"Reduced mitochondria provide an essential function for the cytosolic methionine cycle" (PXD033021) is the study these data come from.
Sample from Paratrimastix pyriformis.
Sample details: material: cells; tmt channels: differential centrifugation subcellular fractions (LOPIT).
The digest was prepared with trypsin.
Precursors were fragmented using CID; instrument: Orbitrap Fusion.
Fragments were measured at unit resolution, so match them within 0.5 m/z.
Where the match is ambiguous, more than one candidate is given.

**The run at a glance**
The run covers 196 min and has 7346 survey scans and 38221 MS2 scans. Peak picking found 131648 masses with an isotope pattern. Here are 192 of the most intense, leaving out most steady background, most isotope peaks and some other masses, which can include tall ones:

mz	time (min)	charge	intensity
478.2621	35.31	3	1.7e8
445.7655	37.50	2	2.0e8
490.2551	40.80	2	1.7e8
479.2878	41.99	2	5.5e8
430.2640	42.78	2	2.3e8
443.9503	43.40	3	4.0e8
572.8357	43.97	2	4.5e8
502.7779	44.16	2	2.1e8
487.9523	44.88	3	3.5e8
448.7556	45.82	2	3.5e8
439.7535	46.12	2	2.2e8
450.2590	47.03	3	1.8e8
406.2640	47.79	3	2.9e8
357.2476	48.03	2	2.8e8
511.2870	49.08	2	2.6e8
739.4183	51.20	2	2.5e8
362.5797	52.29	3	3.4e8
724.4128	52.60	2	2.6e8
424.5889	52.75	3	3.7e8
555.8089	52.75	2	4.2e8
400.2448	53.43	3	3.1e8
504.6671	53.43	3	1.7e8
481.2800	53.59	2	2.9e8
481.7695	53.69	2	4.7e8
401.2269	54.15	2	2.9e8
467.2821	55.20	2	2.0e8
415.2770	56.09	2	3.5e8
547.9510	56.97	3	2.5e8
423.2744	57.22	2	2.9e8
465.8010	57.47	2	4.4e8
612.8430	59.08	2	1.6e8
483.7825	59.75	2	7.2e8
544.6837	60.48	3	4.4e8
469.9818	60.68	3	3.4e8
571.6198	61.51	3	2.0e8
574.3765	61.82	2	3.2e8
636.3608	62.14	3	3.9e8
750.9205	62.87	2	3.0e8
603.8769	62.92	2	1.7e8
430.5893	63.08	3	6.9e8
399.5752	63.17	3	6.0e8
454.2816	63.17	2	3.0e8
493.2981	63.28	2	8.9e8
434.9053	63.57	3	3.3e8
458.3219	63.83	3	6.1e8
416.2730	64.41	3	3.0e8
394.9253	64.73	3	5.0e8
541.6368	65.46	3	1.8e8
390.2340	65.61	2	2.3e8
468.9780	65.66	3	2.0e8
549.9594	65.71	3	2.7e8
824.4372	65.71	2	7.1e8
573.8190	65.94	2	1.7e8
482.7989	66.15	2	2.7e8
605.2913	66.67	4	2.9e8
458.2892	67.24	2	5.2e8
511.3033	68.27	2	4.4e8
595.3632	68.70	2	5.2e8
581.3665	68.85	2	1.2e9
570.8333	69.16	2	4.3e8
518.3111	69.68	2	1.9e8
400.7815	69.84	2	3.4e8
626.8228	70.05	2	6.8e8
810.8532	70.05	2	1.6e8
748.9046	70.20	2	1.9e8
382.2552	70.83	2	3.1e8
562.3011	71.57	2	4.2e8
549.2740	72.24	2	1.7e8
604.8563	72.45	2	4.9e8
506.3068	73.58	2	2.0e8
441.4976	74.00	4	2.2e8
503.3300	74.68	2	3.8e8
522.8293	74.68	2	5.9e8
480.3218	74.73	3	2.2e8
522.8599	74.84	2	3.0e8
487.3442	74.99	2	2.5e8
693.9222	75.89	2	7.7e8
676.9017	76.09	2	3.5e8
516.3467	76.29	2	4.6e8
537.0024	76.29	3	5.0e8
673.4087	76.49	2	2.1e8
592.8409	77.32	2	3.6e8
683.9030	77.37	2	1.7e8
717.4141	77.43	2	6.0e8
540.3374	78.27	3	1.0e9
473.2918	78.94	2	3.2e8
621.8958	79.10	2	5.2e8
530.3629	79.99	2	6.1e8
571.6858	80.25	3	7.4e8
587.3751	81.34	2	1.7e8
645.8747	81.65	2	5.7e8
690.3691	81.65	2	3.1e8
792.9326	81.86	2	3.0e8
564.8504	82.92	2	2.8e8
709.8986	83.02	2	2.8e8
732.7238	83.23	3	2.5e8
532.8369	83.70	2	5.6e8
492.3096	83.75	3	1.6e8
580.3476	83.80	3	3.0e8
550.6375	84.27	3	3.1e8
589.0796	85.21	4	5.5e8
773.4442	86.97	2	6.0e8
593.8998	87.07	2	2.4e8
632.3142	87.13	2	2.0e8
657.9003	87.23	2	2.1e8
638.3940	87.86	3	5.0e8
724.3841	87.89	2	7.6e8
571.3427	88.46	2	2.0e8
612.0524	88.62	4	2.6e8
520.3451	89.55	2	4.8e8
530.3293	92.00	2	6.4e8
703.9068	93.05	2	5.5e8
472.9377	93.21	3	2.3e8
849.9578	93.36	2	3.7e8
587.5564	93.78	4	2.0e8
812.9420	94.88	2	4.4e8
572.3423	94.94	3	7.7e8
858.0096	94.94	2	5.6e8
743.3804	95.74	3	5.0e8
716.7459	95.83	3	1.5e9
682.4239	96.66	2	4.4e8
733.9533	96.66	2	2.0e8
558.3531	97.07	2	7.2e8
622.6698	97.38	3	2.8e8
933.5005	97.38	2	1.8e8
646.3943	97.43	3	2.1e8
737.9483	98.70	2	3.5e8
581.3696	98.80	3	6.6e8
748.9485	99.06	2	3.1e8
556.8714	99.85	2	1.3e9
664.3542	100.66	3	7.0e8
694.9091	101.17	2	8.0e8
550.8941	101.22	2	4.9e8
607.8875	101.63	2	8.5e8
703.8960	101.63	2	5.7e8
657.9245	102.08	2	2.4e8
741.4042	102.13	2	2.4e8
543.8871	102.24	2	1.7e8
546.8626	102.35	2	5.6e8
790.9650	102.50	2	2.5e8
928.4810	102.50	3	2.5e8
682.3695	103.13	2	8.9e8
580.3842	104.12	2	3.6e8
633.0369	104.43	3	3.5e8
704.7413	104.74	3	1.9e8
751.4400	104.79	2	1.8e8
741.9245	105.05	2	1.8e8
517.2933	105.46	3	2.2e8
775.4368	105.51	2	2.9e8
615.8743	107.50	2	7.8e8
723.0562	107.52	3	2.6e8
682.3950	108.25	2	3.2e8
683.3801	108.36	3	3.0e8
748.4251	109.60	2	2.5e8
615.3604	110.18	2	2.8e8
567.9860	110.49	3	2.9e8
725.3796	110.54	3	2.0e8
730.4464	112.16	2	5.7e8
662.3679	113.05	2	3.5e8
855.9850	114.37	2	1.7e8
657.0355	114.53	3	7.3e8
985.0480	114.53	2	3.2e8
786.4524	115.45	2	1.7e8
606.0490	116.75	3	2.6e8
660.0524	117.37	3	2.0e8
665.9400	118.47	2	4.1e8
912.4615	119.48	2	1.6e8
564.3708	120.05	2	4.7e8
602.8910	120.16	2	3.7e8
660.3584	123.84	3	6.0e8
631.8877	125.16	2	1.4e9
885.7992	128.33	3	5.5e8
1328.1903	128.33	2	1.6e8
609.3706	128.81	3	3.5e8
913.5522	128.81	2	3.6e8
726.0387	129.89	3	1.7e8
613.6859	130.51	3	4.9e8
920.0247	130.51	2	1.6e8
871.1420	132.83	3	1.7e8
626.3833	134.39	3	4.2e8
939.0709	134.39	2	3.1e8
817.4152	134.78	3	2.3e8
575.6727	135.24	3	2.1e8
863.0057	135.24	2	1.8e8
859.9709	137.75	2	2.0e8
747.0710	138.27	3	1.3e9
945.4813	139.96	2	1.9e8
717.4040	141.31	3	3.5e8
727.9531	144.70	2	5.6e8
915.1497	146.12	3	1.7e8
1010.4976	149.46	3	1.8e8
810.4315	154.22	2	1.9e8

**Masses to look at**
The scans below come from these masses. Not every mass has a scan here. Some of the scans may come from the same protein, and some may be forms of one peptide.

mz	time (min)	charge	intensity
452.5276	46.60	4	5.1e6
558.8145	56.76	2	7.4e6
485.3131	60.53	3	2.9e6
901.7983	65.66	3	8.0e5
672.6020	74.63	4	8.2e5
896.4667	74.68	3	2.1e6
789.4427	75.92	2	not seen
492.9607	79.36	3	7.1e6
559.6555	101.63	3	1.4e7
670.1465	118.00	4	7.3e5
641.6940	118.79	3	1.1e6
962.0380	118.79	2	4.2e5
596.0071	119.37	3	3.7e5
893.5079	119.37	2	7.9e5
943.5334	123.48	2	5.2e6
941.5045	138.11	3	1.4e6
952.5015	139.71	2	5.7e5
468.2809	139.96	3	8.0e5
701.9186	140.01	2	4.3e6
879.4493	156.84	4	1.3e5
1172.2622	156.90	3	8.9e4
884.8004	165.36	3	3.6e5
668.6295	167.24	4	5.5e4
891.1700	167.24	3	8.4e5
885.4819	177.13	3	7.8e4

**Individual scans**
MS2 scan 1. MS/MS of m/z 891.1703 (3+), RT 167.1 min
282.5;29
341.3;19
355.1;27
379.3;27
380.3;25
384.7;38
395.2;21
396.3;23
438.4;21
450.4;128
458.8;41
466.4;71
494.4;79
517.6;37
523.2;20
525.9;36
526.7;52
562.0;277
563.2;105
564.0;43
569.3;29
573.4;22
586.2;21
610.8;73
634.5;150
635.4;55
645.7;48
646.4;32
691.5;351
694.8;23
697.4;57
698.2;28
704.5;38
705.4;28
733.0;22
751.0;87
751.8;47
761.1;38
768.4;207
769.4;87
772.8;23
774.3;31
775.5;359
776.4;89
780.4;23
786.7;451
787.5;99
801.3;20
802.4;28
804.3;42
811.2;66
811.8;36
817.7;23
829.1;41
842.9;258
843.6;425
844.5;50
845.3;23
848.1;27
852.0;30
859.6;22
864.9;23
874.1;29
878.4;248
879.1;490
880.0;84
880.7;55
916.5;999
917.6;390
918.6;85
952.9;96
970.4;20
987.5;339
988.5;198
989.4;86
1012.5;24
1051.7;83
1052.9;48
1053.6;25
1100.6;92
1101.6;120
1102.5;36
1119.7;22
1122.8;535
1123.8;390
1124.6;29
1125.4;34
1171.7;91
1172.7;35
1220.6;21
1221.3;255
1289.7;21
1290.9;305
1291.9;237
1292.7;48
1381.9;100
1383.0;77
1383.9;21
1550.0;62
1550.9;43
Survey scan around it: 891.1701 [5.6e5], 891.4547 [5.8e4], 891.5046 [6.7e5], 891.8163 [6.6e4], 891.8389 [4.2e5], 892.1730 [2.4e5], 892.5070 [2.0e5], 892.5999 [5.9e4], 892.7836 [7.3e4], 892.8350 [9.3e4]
Fragment matches: 573.4 is y5 | 704.5 is y6 | 916.5 is y8 | 987.5 is y9 | 1100.6 is y10 | 1171.7 is y11 | 1381.9 is y13 | 691.5 is y13 2+ | 1550.0 is y15 | 775.5 is y15 2+ | 811.2 is y16 2+ | 952.9 is y18 2+ | 768.4 is b5 | 1051.7 is b7 | 1122.8 is b8 | 562.0 is b8 2+ | 1290.9 is b10 | 751.0 is b12 2+ | 786.7 is b13 2+ | 842.9 is b14 2+ | 878.4 is b15 2+ | 438.4 is b2-H2O | 769.4 is b5 iso1 | 917.6 is y8 iso1 | 988.5 is y9 iso1 | 1052.9 is b7 iso1 | 1123.8 is b8 iso1 | 1172.7 is y11 iso1 | 1291.9 is b10 iso1 | 1383.0 is y13 iso1 | 1550.9 is y15 iso1
Leading candidate: (+229.16)-LLLQAPWAPAPIAIAPDMQNVGR [confident]
From: Peptidyl-Asp metallopeptidase (PAPYR_9200, A0ABQ8U8Y9)

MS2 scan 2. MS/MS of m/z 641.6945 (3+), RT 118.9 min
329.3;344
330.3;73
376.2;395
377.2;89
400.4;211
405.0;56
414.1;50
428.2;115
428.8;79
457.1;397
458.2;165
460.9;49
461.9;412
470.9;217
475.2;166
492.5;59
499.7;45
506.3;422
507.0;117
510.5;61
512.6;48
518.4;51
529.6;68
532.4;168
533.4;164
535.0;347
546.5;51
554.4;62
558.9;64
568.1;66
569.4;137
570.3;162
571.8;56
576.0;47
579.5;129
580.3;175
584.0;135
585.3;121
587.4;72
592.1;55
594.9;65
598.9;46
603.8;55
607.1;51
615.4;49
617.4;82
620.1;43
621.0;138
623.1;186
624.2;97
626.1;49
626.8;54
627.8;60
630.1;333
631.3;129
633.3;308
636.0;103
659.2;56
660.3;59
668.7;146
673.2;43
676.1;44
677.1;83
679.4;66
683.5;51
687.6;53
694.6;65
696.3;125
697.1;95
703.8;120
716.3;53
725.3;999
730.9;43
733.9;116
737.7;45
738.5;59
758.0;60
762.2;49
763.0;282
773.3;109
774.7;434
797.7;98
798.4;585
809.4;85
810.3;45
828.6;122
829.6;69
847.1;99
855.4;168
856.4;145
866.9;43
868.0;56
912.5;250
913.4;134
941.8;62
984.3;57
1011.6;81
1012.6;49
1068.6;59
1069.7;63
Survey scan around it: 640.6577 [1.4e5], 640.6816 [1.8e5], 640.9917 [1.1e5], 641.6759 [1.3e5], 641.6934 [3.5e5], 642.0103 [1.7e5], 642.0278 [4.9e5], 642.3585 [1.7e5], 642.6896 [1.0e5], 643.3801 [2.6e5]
Fragment matches: 329.3 is y3 | 400.4 is y4 | 457.1 is y5 | 570.3 is y6 | 855.4 is y9 | 428.2 is y9 2+ | 912.5 is y10 | 554.4 is b4 | 1011.6 is b8 | 1068.6 is b9 | 535.0 is b9 2+ | 733.9 is b13 2+ | 798.4 is b15 2+ | 809.4 is b6-H2O | 636.0 is parent-H2O 3+ | 458.2 is y5 iso1 | 810.3 is b6-H2O iso1 | 913.4 is y10 iso1 | 1012.6 is b8 iso1
Leading candidate: (+229.16)-GAPVWSLAGPSTLGAPGR [probable]
From: Peptidyl-Asp metallopeptidase (PAPYR_9200, A0ABQ8U8Y9)

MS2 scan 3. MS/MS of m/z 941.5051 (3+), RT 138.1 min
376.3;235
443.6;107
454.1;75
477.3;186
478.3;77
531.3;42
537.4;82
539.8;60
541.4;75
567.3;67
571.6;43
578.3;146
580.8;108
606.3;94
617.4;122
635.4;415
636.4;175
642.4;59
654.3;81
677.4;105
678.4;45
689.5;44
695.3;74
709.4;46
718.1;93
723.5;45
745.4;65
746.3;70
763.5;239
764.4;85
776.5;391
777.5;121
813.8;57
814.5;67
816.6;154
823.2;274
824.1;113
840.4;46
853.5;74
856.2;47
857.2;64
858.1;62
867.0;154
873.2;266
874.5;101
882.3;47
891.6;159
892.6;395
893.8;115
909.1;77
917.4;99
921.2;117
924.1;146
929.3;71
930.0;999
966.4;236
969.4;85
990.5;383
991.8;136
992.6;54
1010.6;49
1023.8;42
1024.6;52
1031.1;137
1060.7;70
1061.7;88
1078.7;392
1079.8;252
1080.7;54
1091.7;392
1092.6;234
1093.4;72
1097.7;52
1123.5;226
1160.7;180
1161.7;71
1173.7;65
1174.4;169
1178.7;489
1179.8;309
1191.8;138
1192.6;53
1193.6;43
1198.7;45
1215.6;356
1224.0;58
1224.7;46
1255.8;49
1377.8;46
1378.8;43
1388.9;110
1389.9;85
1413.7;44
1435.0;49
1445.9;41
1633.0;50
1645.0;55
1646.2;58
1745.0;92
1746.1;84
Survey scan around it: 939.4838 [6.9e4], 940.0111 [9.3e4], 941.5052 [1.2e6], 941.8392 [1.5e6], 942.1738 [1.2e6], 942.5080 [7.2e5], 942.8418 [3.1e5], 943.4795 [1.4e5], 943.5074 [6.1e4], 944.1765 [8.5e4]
Fragment matches: 376.3 is y1 | 477.3 is y2 | 578.3 is y3 | 635.4 is y4 | 763.5 is y5 | 892.6 is y6 | 1078.7 is y7 | 1191.8 is y8 | 1377.8 is y10 | 689.5 is y10 2+ | 1435.0 is y11 | 718.1 is y11 2+ | 1645.0 is y13 | 823.2 is y13 2+ | 917.4 is y15 2+ | 606.3 is b3 | 677.4 is b4 | 776.5 is b5 | 891.6 is b6 | 990.5 is b7 | 1091.7 is b8 | 1178.7 is b9 | 1388.9 is b11 | 1445.9 is b12 | 723.5 is b12 2+ | 816.6 is b14 2+ | 1745.0 is b15 | 873.2 is b15 2+ | 1123.5 is b19 2+ | 617.4 is y4-H2O | 1060.7 is y7-H2O | 1061.7 is y7-NH3 | 1160.7 is b9-H2O | 874.5 is b6-NH3 or y6-H2O | 966.4 is b16 2+ or y16 2+ | 478.3 is y2 iso1 | 636.4 is y4 iso1 | 678.4 is b4 iso1 | 764.4 is y5 iso1 | 777.5 is b5 iso1 | 1079.8 is y7 iso1 | 1092.6 is b8 iso1 | 1179.8 is b9 iso1 | 1192.6 is y8 iso1 | 1378.8 is y10 iso1 | 1389.9 is b11 iso1 | 1646.2 is y13 iso1 | 1746.1 is b15 iso1
Leading candidate: (+229.16)-NVYAVDVTSPLGGEIWEQGTTK(+229.16) [confident]
From: Peptidyl-Asp metallopeptidase (PAPYR_9200, A0ABQ8U8Y9)

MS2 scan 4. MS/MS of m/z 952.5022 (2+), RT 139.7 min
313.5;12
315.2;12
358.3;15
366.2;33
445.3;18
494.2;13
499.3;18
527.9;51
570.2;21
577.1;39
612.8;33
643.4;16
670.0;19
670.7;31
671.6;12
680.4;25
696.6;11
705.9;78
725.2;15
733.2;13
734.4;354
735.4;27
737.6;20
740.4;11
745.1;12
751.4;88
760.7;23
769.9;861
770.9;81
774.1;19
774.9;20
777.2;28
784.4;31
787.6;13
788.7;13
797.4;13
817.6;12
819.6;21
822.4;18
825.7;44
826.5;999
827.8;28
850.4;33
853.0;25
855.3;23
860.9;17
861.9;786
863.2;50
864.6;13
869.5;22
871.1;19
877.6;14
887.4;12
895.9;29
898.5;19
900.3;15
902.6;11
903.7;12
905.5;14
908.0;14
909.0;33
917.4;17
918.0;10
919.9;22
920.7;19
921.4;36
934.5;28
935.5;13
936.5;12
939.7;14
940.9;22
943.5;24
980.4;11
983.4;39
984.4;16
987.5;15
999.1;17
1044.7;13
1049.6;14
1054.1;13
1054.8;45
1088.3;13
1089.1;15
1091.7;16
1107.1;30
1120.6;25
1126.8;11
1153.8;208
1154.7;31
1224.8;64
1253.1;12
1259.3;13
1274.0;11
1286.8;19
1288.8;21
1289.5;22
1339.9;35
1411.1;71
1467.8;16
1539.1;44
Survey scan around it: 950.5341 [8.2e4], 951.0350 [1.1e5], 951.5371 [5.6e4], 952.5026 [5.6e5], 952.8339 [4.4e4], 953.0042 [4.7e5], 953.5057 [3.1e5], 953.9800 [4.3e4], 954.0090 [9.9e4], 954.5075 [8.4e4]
Fragment matches: 366.2 is y3 | 680.4 is y7 | 751.4 is y8 | 850.4 is y9 | 921.4 is y10 | 1120.6 is y12 | 784.4 is b5 | 855.3 is b6 | 983.4 is b7 | 1054.8 is b8 | 1153.8 is b9 | 1224.8 is b10 | 1339.9 is b11 | 943.5 is parent-H2O 2+ | 984.4 is b7 iso1 | 1154.7 is b9 iso1
Leading candidate: (+229.16)-QSPELAQAVADAGAIAY [probable]
From: Sperm-associated antigen 6 (PAPYR_1428, A0ABQ8USW8)

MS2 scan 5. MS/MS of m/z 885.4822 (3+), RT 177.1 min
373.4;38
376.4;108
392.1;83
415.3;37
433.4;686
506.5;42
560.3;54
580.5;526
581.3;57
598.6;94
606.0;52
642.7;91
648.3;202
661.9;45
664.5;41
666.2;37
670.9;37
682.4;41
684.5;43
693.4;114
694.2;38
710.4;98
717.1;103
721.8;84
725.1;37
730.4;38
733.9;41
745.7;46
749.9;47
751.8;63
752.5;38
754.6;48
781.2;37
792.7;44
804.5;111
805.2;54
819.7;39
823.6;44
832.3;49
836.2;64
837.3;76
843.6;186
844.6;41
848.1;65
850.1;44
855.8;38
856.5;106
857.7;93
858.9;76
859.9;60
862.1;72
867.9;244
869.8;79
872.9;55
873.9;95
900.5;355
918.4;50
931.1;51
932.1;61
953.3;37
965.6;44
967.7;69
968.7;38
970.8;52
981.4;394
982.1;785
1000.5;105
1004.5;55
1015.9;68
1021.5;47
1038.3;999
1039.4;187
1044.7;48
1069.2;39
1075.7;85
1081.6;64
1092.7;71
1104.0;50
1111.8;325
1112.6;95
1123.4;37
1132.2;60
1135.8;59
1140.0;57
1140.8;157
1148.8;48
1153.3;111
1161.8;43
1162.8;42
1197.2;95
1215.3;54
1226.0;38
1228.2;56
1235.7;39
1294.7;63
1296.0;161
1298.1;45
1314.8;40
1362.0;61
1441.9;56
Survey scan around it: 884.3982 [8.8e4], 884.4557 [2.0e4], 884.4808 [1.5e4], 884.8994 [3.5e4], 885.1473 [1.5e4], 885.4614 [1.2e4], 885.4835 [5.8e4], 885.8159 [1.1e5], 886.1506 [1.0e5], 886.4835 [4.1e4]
Fragment matches: 376.4 is y1 | 433.4 is y2 | 580.5 is y3 | 693.4 is y4 | 856.5 is y5 | 730.4 is y10 2+ | 506.5 is b2 | 804.5 is b6 | 918.4 is b7 | 598.6 is b10 2+ | 1294.7 is b11 | 843.6 is b14 2+ | 981.4 is b16 2+ | 1038.3 is b17 2+ | 1111.8 is b18 2+
Leading candidate: (+229.16)-LYLGGANYGGVFDELYLFGK(+229.16) [confident]
From: Peptidyl-Asp metallopeptidase (PAPYR_9200, A0ABQ8U8Y9)

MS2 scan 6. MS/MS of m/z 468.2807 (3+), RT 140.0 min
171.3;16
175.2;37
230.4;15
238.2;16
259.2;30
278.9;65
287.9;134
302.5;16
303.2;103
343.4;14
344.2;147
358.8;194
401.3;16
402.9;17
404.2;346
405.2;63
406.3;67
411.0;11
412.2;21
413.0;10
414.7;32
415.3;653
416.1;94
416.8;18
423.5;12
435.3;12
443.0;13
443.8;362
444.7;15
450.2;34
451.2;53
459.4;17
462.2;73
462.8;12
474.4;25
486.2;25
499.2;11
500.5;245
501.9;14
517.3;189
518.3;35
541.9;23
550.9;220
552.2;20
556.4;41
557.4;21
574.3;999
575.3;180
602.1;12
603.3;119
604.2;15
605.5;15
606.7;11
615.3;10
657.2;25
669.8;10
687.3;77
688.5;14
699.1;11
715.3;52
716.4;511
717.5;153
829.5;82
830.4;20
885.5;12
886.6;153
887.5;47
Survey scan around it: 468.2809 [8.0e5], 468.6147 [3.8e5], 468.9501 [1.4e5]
Fragment matches: 175.2 is y1 | 303.2 is y2 | 404.2 is y3 | 517.3 is y4 | 259.2 is y4 2+ | 574.3 is y5 | 287.9 is y5 2+ | 687.3 is y6 | 344.2 is y6 2+ | 474.4 is b2 | 603.3 is b3 | 716.4 is b4 | 358.8 is b4 2+ | 829.5 is b5 | 415.3 is b5 2+ | 886.6 is b6 | 443.8 is b6 2+ | 500.5 is b7 2+ | 550.9 is b8 2+ | 556.4 is y5-H2O | 406.3 is b5-H2O 2+ | 541.9 is b8-H2O 2+ | 405.2 is y3 iso1 | 518.3 is y4 iso1 | 604.2 is b3 iso1 | 688.5 is y6 iso1 | 717.5 is b4 iso1 | 830.4 is b5 iso1 | 887.5 is b6 iso1
Leading candidate: (+229.16)-LMELLGITQR [confident]
From: NAD(+) synthase (glutamine-hydrolyzing) (PAPYR_5940, A0ABQ8UGK2)

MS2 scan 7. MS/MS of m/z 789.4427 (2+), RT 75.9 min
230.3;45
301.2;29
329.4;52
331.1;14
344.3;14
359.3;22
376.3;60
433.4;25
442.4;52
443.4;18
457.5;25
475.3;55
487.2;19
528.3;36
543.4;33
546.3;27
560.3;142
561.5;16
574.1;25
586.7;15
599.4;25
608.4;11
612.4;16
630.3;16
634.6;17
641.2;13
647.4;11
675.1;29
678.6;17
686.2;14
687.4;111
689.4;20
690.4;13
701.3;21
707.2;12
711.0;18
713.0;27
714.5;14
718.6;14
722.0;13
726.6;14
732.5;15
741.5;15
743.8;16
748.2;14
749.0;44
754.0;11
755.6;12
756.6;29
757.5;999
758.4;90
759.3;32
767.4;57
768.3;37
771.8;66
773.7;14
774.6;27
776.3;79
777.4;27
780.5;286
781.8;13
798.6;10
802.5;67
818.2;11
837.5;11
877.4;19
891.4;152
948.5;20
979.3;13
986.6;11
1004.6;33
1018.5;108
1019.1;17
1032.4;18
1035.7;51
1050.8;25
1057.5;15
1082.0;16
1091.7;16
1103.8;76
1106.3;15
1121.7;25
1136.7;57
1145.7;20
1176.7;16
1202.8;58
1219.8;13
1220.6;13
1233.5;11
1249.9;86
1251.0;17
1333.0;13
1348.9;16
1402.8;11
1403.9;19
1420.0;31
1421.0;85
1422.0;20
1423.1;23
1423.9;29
Fragment matches: 376.3 is y1 | 475.3 is y2 | 687.4 is y4 | 802.5 is y5 | 776.3 is b5 | 891.4 is b6 | 780.5 is parent-H2O 2+ | 777.4 is b5 iso1
Leading candidate: (+229.16)-EQSSDDLVVK(+229.16) [confident]
From: Sperm-associated antigen 6 (PAPYR_1428, A0ABQ8USW8)

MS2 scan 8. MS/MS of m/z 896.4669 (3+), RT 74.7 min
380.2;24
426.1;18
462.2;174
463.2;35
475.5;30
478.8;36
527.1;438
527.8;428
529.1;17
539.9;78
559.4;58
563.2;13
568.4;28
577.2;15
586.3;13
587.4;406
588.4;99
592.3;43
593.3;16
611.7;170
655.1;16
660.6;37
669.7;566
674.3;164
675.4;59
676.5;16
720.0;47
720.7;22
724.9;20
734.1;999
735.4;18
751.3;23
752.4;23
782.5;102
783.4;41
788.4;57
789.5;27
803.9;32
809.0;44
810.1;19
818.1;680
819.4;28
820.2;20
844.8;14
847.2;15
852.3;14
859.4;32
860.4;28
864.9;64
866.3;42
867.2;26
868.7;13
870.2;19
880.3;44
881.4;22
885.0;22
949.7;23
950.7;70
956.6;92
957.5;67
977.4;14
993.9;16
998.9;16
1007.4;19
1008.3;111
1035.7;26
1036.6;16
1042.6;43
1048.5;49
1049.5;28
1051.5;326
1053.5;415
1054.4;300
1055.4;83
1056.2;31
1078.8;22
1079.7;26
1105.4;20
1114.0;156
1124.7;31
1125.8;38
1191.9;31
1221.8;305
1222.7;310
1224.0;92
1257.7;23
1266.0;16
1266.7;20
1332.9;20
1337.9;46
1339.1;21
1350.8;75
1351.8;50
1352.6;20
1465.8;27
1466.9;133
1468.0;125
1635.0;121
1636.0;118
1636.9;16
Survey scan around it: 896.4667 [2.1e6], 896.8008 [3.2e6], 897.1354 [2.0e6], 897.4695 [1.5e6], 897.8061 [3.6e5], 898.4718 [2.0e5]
Fragment matches: 462.2 is y4 | 674.3 is y6 | 788.4 is y7 | 859.4 is y8 | 956.6 is y9 | 478.8 is y9 2+ | 1053.5 is y10 | 527.1 is y10 2+ | 1124.7 is y11 | 1221.8 is y12 | 1350.8 is y13 | 1465.8 is y14 | 587.4 is b1 | 949.7 is b5 | 475.5 is b5 2+ | 1078.8 is b6 | 539.9 is b6 2+ | 568.4 is b7 2+ | 1222.7 is b8 | 1337.9 is b9 | 669.7 is b9 2+ | 1466.9 is b10 | 782.5 is b11 2+ | 1635.0 is b12 | 818.1 is b12 2+ | 950.7 is b15 2+ | 1114.0 is b18 2+ | 1191.9 is b20 2+ | 611.7 is y12 2+ or b8 2+ | 463.2 is y4 iso1 | 588.4 is b1 iso1 | 675.4 is y6 iso1 | 789.5 is y7 iso1 | 957.5 is y9 iso1 | 1054.4 is y10 iso1 | 1351.8 is y13 iso1 | 1468.0 is b10 iso1 | 1636.0 is b12 iso1
Leading candidate: (+229.16)-K(+229.16)PPPAEGSDEPAPPANPDGVMR [confident]
From: Radial spoke head protein 4 A (PAPYR_10039, A0ABQ8U6T1)

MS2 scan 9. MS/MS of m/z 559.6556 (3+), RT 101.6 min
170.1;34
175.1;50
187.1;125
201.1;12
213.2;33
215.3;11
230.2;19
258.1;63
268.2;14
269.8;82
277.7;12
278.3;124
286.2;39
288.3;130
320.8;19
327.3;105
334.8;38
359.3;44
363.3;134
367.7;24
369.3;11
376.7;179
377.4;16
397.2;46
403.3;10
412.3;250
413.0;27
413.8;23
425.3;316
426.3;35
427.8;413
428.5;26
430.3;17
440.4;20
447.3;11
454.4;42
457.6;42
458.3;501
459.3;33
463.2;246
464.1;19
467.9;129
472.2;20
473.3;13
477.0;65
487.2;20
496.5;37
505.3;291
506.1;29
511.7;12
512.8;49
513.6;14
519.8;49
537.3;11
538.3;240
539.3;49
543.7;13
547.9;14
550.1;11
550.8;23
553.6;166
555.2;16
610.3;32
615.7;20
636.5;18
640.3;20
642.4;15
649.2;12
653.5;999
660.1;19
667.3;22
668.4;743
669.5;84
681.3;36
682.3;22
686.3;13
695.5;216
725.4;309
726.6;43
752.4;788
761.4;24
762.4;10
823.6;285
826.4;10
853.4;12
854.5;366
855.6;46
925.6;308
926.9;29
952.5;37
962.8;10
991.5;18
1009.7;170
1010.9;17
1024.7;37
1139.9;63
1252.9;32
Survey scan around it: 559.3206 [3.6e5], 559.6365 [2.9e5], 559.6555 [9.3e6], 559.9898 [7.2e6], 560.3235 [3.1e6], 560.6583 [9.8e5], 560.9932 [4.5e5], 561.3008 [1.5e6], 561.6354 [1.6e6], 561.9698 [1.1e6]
Fragment matches: 175.1 is y1 | 288.3 is y2 | 425.3 is y3 | 213.2 is y3 2+ | 538.3 is y4 | 269.8 is y4 2+ | 653.5 is y5 | 327.3 is y5 2+ | 376.7 is y6 2+ | 823.6 is y7 | 412.3 is y7 2+ | 952.5 is y8 | 477.0 is y8 2+ | 1009.7 is y9 | 505.3 is y9 2+ | 610.3 is y11 2+ | 359.3 is b1 | 458.3 is b2 | 278.3 is b3 2+ | 668.4 is b4 | 725.4 is b5 | 363.3 is b5 2+ | 854.5 is b6 | 427.8 is b6 2+ | 925.6 is b7 | 463.2 is b7 2+ | 1024.7 is b8 | 512.8 is b8 2+ | 1252.9 is b10 | 695.5 is b11 2+ | 367.7 is y6-H2O 2+ | 467.9 is y8-H2O 2+ | 454.4 is b7-H2O 2+ | 426.3 is y3 iso1 | 459.3 is b2 iso1 | 539.3 is y4 iso1 | 669.5 is b4 iso1 | 855.6 is b6 iso1
Leading candidate: (+229.16)-EVPIGEAVDLHLR [confident]
From: NAD(+) synthase (glutamine-hydrolyzing) (PAPYR_5940, A0ABQ8UGK2)

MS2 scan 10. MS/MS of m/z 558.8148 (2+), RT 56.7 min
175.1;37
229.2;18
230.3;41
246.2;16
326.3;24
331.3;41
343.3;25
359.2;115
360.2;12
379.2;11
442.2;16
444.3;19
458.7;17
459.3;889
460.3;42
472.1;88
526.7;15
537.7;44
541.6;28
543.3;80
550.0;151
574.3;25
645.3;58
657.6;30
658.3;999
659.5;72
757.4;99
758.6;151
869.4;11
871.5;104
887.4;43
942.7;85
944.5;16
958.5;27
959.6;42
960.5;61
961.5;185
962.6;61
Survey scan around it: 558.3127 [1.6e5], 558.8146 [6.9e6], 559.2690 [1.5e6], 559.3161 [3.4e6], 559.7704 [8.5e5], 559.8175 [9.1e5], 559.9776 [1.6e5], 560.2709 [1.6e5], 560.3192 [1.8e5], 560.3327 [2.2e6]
Fragment matches: 175.1 is y1 | 246.2 is y2 | 459.3 is y4 | 230.3 is y4 2+ | 574.3 is y5 | 645.3 is y6 | 758.6 is y7 | 359.2 is b1 | 472.1 is b2 | 543.3 is b3 | 658.3 is b4 | 757.4 is b5 | 871.5 is b6 | 942.7 is b7 | 343.3 is y3-NH3 | 331.3 is a1 | 444.3 is a2 | 550.0 is parent-H2O 2+ | 460.3 is y4 iso1 | 659.5 is b4 iso1
Leading candidate: (+229.16)-ELADVNAR [confident]
From: NAD(+) synthase (glutamine-hydrolyzing) (PAPYR_5940, A0ABQ8UGK2)

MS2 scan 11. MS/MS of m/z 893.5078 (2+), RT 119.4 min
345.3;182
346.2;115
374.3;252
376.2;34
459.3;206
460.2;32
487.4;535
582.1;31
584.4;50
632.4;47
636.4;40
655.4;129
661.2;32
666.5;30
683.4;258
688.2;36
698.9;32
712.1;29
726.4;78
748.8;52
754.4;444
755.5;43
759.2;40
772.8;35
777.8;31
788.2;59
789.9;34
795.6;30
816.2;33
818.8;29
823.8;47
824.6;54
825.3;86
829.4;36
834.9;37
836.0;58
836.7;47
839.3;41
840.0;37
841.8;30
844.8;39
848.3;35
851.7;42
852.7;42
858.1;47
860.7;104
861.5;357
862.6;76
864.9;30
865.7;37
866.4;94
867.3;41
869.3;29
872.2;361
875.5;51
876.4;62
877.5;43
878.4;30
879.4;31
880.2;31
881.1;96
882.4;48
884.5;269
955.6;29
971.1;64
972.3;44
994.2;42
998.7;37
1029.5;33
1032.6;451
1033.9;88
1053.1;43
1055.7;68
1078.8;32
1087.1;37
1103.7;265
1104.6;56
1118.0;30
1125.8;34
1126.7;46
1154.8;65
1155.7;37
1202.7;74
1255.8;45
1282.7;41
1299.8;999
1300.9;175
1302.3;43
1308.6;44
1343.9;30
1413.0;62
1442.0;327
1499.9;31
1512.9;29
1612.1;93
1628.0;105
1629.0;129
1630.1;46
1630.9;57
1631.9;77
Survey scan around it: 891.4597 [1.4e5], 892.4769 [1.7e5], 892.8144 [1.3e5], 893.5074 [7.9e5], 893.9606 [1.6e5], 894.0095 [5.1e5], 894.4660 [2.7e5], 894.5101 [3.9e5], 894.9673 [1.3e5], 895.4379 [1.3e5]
Fragment matches: 345.3 is y3 | 632.4 is y6 | 1032.6 is y10 | 1103.7 is y11 | 1202.7 is y12 | 1299.8 is y13 | 1499.9 is y15 | 374.3 is b2 | 487.4 is b3 | 584.4 is b4 | 683.4 is b5 | 754.4 is b6 | 851.7 is b7 | 998.7 is b8 | 1055.7 is b9 | 1154.8 is b10 | 1255.8 is b11 | 1442.0 is b13 | 1512.9 is b14 | 1612.1 is b15 | 1282.7 is y13-NH3 | 459.3 is a3 or y9-H2O 2+ | 884.5 is parent-H2O 2+ | 755.5 is b6 iso1 | 1104.6 is y11 iso1 | 1155.7 is b10 iso1 | 1300.9 is y13 iso1
Leading candidate: (+229.16)-GSLPVAPFGVTADAVR [confident]
From: Thioredoxin domain-containing protein (PAPYR_5003, A0ABQ8UNB3)

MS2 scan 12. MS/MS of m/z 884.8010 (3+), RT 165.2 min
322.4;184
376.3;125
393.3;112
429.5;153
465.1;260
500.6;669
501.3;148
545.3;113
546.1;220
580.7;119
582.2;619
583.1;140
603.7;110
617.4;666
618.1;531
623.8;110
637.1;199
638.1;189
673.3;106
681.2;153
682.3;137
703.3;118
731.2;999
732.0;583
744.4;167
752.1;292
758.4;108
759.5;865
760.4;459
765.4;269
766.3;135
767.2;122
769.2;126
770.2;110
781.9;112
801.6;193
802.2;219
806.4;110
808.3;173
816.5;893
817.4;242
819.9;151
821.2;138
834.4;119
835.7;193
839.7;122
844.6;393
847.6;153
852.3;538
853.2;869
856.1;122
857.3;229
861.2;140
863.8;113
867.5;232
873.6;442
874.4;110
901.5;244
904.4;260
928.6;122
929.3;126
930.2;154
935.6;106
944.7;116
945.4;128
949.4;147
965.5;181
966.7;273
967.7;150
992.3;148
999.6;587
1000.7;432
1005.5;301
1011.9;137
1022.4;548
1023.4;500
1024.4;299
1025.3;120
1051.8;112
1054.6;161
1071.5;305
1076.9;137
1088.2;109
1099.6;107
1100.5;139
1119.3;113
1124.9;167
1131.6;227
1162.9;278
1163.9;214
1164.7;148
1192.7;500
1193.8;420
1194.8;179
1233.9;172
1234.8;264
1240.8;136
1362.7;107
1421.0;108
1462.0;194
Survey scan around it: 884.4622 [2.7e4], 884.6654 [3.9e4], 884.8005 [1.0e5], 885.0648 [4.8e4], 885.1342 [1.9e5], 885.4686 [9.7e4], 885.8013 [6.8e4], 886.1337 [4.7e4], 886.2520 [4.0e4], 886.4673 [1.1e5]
Fragment matches: 322.4 is y2 | 393.3 is y3 | 765.4 is y6 | 852.3 is y7 | 965.5 is y8 | 1022.4 is y9 | 1192.7 is y11 | 744.4 is b5 | 928.6 is b7 | 999.6 is b8 | 1162.9 is b9 | 1233.9 is b10 | 731.2 is b12 2+ | 759.5 is b13 2+ | 844.6 is b15 2+ | 944.7 is b17 2+ | 376.3 is y3-NH3 | 766.3 is y6 iso1 | 1000.7 is b8 iso1 | 1163.9 is b9 iso1 | 1193.8 is y11 iso1
Leading candidate: (+229.16)-NTLADLAAYAQVGIGLSQDEAFR [confident]
From: Radial spoke head protein 4 A (PAPYR_10039, A0ABQ8U6T1)

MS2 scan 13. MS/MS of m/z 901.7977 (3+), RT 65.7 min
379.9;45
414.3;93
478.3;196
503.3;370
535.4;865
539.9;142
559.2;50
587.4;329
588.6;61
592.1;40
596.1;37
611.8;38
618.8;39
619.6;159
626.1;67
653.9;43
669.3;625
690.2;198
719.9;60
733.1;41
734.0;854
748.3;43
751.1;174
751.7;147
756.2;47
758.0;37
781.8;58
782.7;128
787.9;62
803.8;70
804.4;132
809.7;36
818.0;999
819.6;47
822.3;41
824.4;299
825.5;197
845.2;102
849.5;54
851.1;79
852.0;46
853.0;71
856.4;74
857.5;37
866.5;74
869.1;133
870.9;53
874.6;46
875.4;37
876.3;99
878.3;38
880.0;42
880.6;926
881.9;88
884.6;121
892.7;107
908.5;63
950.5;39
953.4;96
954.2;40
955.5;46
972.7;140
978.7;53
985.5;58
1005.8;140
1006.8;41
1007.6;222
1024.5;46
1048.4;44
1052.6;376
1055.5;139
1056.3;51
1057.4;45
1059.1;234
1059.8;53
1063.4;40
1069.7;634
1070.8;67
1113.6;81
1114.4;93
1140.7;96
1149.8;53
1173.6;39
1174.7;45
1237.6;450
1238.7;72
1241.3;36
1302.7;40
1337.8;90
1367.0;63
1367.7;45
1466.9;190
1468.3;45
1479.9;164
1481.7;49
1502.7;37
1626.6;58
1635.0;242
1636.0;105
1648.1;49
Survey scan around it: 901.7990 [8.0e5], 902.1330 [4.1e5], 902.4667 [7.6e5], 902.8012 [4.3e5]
Compared with scan 8, the neutral mass is about 15.99 Da heavier. The peaks in common include that scan's b6 2+, b9, b9 2+, b10, b11 2+, b12, b12 2+ and b18 2+. Shifted by that mass: scan 8's y4 to 478.3, y6 to 690.2, y7 to 804.4, y8 to 875.4, y9 to 972.7.
Fragment matches: 478.3 is y4 | 690.2 is y6 | 804.4 is y7 | 875.4 is y8 | 972.7 is y9 | 1069.7 is y10 | 535.4 is y10 2+ | 1140.7 is y11 | 1237.6 is y12 | 619.6 is y12 2+ | 1481.7 is y14 | 1059.1 is y21 2+ | 587.4 is b1 | 539.9 is b6 2+ | 1337.8 is b9 | 669.3 is b9 2+ | 1466.9 is b10 | 734.0 is b10 2+ | 782.7 is b11 2+ | 1635.0 is b12 | 818.0 is b12 2+ | 866.5 is b13 2+ | 1007.6 is b16 2+ | 1113.6 is b18 2+ | 955.5 is y9-NH3 | 1052.6 is y10-NH3 | 869.1 is y17-H2O 2+ | 588.6 is b1 iso1 | 1070.8 is y10 iso1 | 1238.7 is y12 iso1 | 1636.0 is b12 iso1
Leading candidate: (+229.16)-K(+229.16)PPPAEGSDEPAPPANPDGVM(+15.99)R [confident]
From: Radial spoke head protein 4 A (PAPYR_10039, A0ABQ8U6T1)

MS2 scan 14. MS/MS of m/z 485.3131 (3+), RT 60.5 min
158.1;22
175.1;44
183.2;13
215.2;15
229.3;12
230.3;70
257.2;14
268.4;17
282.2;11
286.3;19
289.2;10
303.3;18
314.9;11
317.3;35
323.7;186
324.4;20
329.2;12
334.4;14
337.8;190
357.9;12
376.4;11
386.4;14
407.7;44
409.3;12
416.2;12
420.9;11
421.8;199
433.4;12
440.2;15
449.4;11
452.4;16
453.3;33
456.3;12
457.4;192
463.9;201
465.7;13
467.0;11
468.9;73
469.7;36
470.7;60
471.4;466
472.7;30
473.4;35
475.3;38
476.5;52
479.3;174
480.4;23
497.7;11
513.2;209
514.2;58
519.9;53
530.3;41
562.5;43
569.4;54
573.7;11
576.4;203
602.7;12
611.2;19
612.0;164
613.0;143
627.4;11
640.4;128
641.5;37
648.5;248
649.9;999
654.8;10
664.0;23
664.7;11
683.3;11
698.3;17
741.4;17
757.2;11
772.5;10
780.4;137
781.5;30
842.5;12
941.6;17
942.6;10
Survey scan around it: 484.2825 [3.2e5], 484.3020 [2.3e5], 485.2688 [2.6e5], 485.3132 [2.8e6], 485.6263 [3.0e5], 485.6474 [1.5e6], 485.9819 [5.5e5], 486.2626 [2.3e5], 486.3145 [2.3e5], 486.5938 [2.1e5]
Fragment matches: 175.1 is y1 | 513.2 is y5 | 780.4 is y8 | 569.4 is y9 2+ | 317.3 is b1 | 337.8 is b2 2+ | 421.8 is b4 2+ | 471.4 is b5 2+ | 519.9 is b6 2+ | 576.4 is b7 2+ | 612.0 is b8 2+ | 640.4 is b9 2+ | 158.1 is y1-NH3 | 479.3 is parent-H2O 3+ | 514.2 is y5 iso1 | 781.5 is y8 iso1
Leading candidate: (+229.16)-SK(+229.16)PAVPIAGR [confident]
From: glucose-1-phosphate adenylyltransferase (PAPYR_8959, A0ABQ8U9J9)

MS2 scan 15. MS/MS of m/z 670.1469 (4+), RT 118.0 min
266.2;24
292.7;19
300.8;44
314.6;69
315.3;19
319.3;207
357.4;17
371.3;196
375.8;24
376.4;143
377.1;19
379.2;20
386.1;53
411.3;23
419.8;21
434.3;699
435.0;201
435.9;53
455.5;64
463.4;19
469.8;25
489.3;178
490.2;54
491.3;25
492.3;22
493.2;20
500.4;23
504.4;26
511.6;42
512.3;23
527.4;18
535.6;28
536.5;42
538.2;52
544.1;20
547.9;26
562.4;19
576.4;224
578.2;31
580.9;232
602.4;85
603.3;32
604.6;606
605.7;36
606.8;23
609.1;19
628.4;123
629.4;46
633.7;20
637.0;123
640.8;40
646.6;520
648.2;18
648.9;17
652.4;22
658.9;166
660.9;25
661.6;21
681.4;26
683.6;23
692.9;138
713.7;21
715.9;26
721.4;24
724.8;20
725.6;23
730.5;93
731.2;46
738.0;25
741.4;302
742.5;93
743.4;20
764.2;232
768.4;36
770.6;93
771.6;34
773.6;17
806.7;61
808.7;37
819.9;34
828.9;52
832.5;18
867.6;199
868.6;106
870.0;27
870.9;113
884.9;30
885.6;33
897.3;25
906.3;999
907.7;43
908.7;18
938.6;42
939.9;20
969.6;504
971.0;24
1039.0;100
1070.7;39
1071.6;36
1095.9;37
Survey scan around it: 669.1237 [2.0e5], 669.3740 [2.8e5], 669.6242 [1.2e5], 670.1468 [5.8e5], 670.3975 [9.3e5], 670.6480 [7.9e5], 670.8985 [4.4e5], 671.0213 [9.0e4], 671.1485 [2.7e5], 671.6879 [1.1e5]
Fragment matches: 376.4 is y1 | 489.3 is y2 | 602.4 is y3 | 770.6 is y5 | 867.6 is y6 | 434.3 is y6 2+ | 938.6 is y7 | 658.9 is y10 2+ | 764.2 is y12 2+ | 969.6 is y16 2+ | 646.6 is y16 3+ | 628.4 is b3 | 741.4 is b4 | 371.3 is b4 2+ | 576.4 is b8 2+ | 681.4 is b10 2+ | 738.0 is b11 2+ | 870.9 is b13 2+ | 580.9 is b13 3+ | 906.3 is b14 2+ | 604.6 is b14 3+ | 637.0 is b15 3+ | 1039.0 is b17 2+ | 692.9 is b17 3+ | 490.2 is y2 iso1 | 603.3 is y3 iso1 | 629.4 is b3 iso1 | 742.5 is b4 iso1 | 771.6 is y5 iso1 | 868.6 is y6 iso1
Leading candidate: (+229.16)-C(+57.02)THLPALEPLLHQAPPAILK(+229.16) [confident]
From: Sperm-associated antigen 6 (PAPYR_1428, A0ABQ8USW8)

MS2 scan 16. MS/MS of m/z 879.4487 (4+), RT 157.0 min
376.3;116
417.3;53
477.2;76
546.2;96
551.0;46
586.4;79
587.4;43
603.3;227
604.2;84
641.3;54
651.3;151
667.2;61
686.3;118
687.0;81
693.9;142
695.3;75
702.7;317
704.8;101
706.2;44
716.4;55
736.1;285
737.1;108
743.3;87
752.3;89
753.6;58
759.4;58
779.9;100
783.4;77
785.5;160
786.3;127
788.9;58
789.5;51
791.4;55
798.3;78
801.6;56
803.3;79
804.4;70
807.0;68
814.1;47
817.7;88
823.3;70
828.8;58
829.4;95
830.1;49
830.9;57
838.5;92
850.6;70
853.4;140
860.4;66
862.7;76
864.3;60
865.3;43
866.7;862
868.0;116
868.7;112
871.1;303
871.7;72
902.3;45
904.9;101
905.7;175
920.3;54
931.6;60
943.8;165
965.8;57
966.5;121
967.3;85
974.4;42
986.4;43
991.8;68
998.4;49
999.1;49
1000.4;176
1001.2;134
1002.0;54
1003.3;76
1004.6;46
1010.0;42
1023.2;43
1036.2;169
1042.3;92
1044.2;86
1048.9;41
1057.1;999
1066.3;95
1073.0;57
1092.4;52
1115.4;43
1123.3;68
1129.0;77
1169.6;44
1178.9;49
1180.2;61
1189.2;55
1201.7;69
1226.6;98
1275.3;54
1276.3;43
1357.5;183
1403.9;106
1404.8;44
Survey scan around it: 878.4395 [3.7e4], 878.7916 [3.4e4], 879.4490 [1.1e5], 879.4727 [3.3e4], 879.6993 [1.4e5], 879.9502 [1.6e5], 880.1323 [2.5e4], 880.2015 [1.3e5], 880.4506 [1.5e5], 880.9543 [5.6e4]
Fragment matches: 417.3 is y3 | 546.2 is y4 | 603.3 is y5 | 716.4 is y6 | 803.3 is y7 | 966.5 is y8 | 1403.9 is y12 | 702.7 is y12 2+ | 1023.2 is y18 2+ | 686.3 is b11 2+ | 736.1 is b12 2+ | 943.8 is b16 2+ | 1000.4 is b17 2+ | 1275.3 is b22 2+ | 785.5 is b13 2+ or y7-H2O | 604.2 is y5 iso1 | 967.3 is y8 iso1 | 1404.8 is y12 iso1
Leading candidate: (+229.16)-LASHSDEMAEAVVSNDILPQLVYSLGEQNR [confident]
From: Sperm-associated antigen 6 (PAPYR_1428, A0ABQ8USW8)

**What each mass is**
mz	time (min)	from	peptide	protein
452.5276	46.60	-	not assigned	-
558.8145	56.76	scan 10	(+229.16)-ELADVNAR	NAD(+) synthase (glutamine-hydrolyzing) (A0ABQ8UGK2)
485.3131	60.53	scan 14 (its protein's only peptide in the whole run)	(+229.16)-SK(+229.16)PAVPIAGR	glucose-1-phosphate adenylyltransferase (A0ABQ8U9J9) (rests on one peptide)
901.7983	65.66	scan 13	(+229.16)-K(+229.16)PPPAEGSDEPAPPANPDGVM(+15.99)R	Radial spoke head protein 4 A (A0ABQ8U6T1)
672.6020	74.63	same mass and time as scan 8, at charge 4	(+229.16)-K(+229.16)PPPAEGSDEPAPPANPDGVMR	Radial spoke head protein 4 A (A0ABQ8U6T1)
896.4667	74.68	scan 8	(+229.16)-K(+229.16)PPPAEGSDEPAPPANPDGVMR	Radial spoke head protein 4 A (A0ABQ8U6T1)
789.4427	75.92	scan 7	(+229.16)-EQSSDDLVVK(+229.16)	Sperm-associated antigen 6 (A0ABQ8USW8)
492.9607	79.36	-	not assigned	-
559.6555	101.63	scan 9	(+229.16)-EVPIGEAVDLHLR	NAD(+) synthase (glutamine-hydrolyzing) (A0ABQ8UGK2)
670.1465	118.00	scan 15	(+229.16)-C(+57.02)THLPALEPLLHQAPPAILK(+229.16)	Sperm-associated antigen 6 (A0ABQ8USW8)
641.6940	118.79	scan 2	(+229.16)-GAPVWSLAGPSTLGAPGR	Peptidyl-Asp metallopeptidase (A0ABQ8U8Y9)
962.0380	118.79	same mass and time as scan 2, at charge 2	(+229.16)-GAPVWSLAGPSTLGAPGR	Peptidyl-Asp metallopeptidase (A0ABQ8U8Y9)
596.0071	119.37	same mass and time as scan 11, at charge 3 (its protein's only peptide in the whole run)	(+229.16)-GSLPVAPFGVTADAVR	Thioredoxin domain-containing protein (A0ABQ8UNB3) (rests on one peptide)
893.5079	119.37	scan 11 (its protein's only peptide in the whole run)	(+229.16)-GSLPVAPFGVTADAVR	Thioredoxin domain-containing protein (A0ABQ8UNB3) (rests on one peptide)
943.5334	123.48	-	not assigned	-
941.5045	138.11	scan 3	(+229.16)-NVYAVDVTSPLGGEIWEQGTTK(+229.16)	Peptidyl-Asp metallopeptidase (A0ABQ8U8Y9)
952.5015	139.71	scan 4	(+229.16)-QSPELAQAVADAGAIAY	Sperm-associated antigen 6 (A0ABQ8USW8)
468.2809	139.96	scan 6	(+229.16)-LMELLGITQR	NAD(+) synthase (glutamine-hydrolyzing) (A0ABQ8UGK2)
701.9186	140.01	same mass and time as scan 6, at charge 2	(+229.16)-LMELLGITQR	NAD(+) synthase (glutamine-hydrolyzing) (A0ABQ8UGK2)
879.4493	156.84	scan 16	(+229.16)-LASHSDEMAEAVVSNDILPQLVYSLGEQNR	Sperm-associated antigen 6 (A0ABQ8USW8)
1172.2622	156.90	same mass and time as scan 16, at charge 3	(+229.16)-LASHSDEMAEAVVSNDILPQLVYSLGEQNR	Sperm-associated antigen 6 (A0ABQ8USW8)
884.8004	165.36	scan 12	(+229.16)-NTLADLAAYAQVGIGLSQDEAFR	Radial spoke head protein 4 A (A0ABQ8U6T1)
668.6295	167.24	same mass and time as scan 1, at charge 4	(+229.16)-LLLQAPWAPAPIAIAPDMQNVGR	Peptidyl-Asp metallopeptidase (A0ABQ8U8Y9)
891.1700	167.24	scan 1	(+229.16)-LLLQAPWAPAPIAIAPDMQNVGR	Peptidyl-Asp metallopeptidase (A0ABQ8U8Y9)
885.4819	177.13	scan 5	(+229.16)-LYLGGANYGGVFDELYLFGK(+229.16)	Peptidyl-Asp metallopeptidase (A0ABQ8U8Y9)

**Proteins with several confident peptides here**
- Scans 1, 2, 3 and 5: 4 peptides of Peptidyl-Asp metallopeptidase (PAPYR_9200, A0ABQ8U8Y9). These scans cover residues 487-506, 519-540, 1275-1297 and 1376-1393 of its 2382 residues.
- Scans 4, 7, 15 and 16: 4 peptides of Sperm-associated antigen 6 (PAPYR_1428, A0ABQ8USW8). These scans cover residues 67-96, 196-212, 389-398 and 410-429 of its 506 residues.
- Scans 6, 9 and 10: 3 peptides of NAD(+) synthase (glutamine-hydrolyzing) (PAPYR_5940, A0ABQ8UGK2). These scans cover residues 361-368, 446-455 and 463-475 of its 805 residues.
- Scans 8, 12 and 13: 2 peptides of Radial spoke head protein 4 A (PAPYR_10039, A0ABQ8U6T1). These scans cover residues 268-312 of its 561 residues.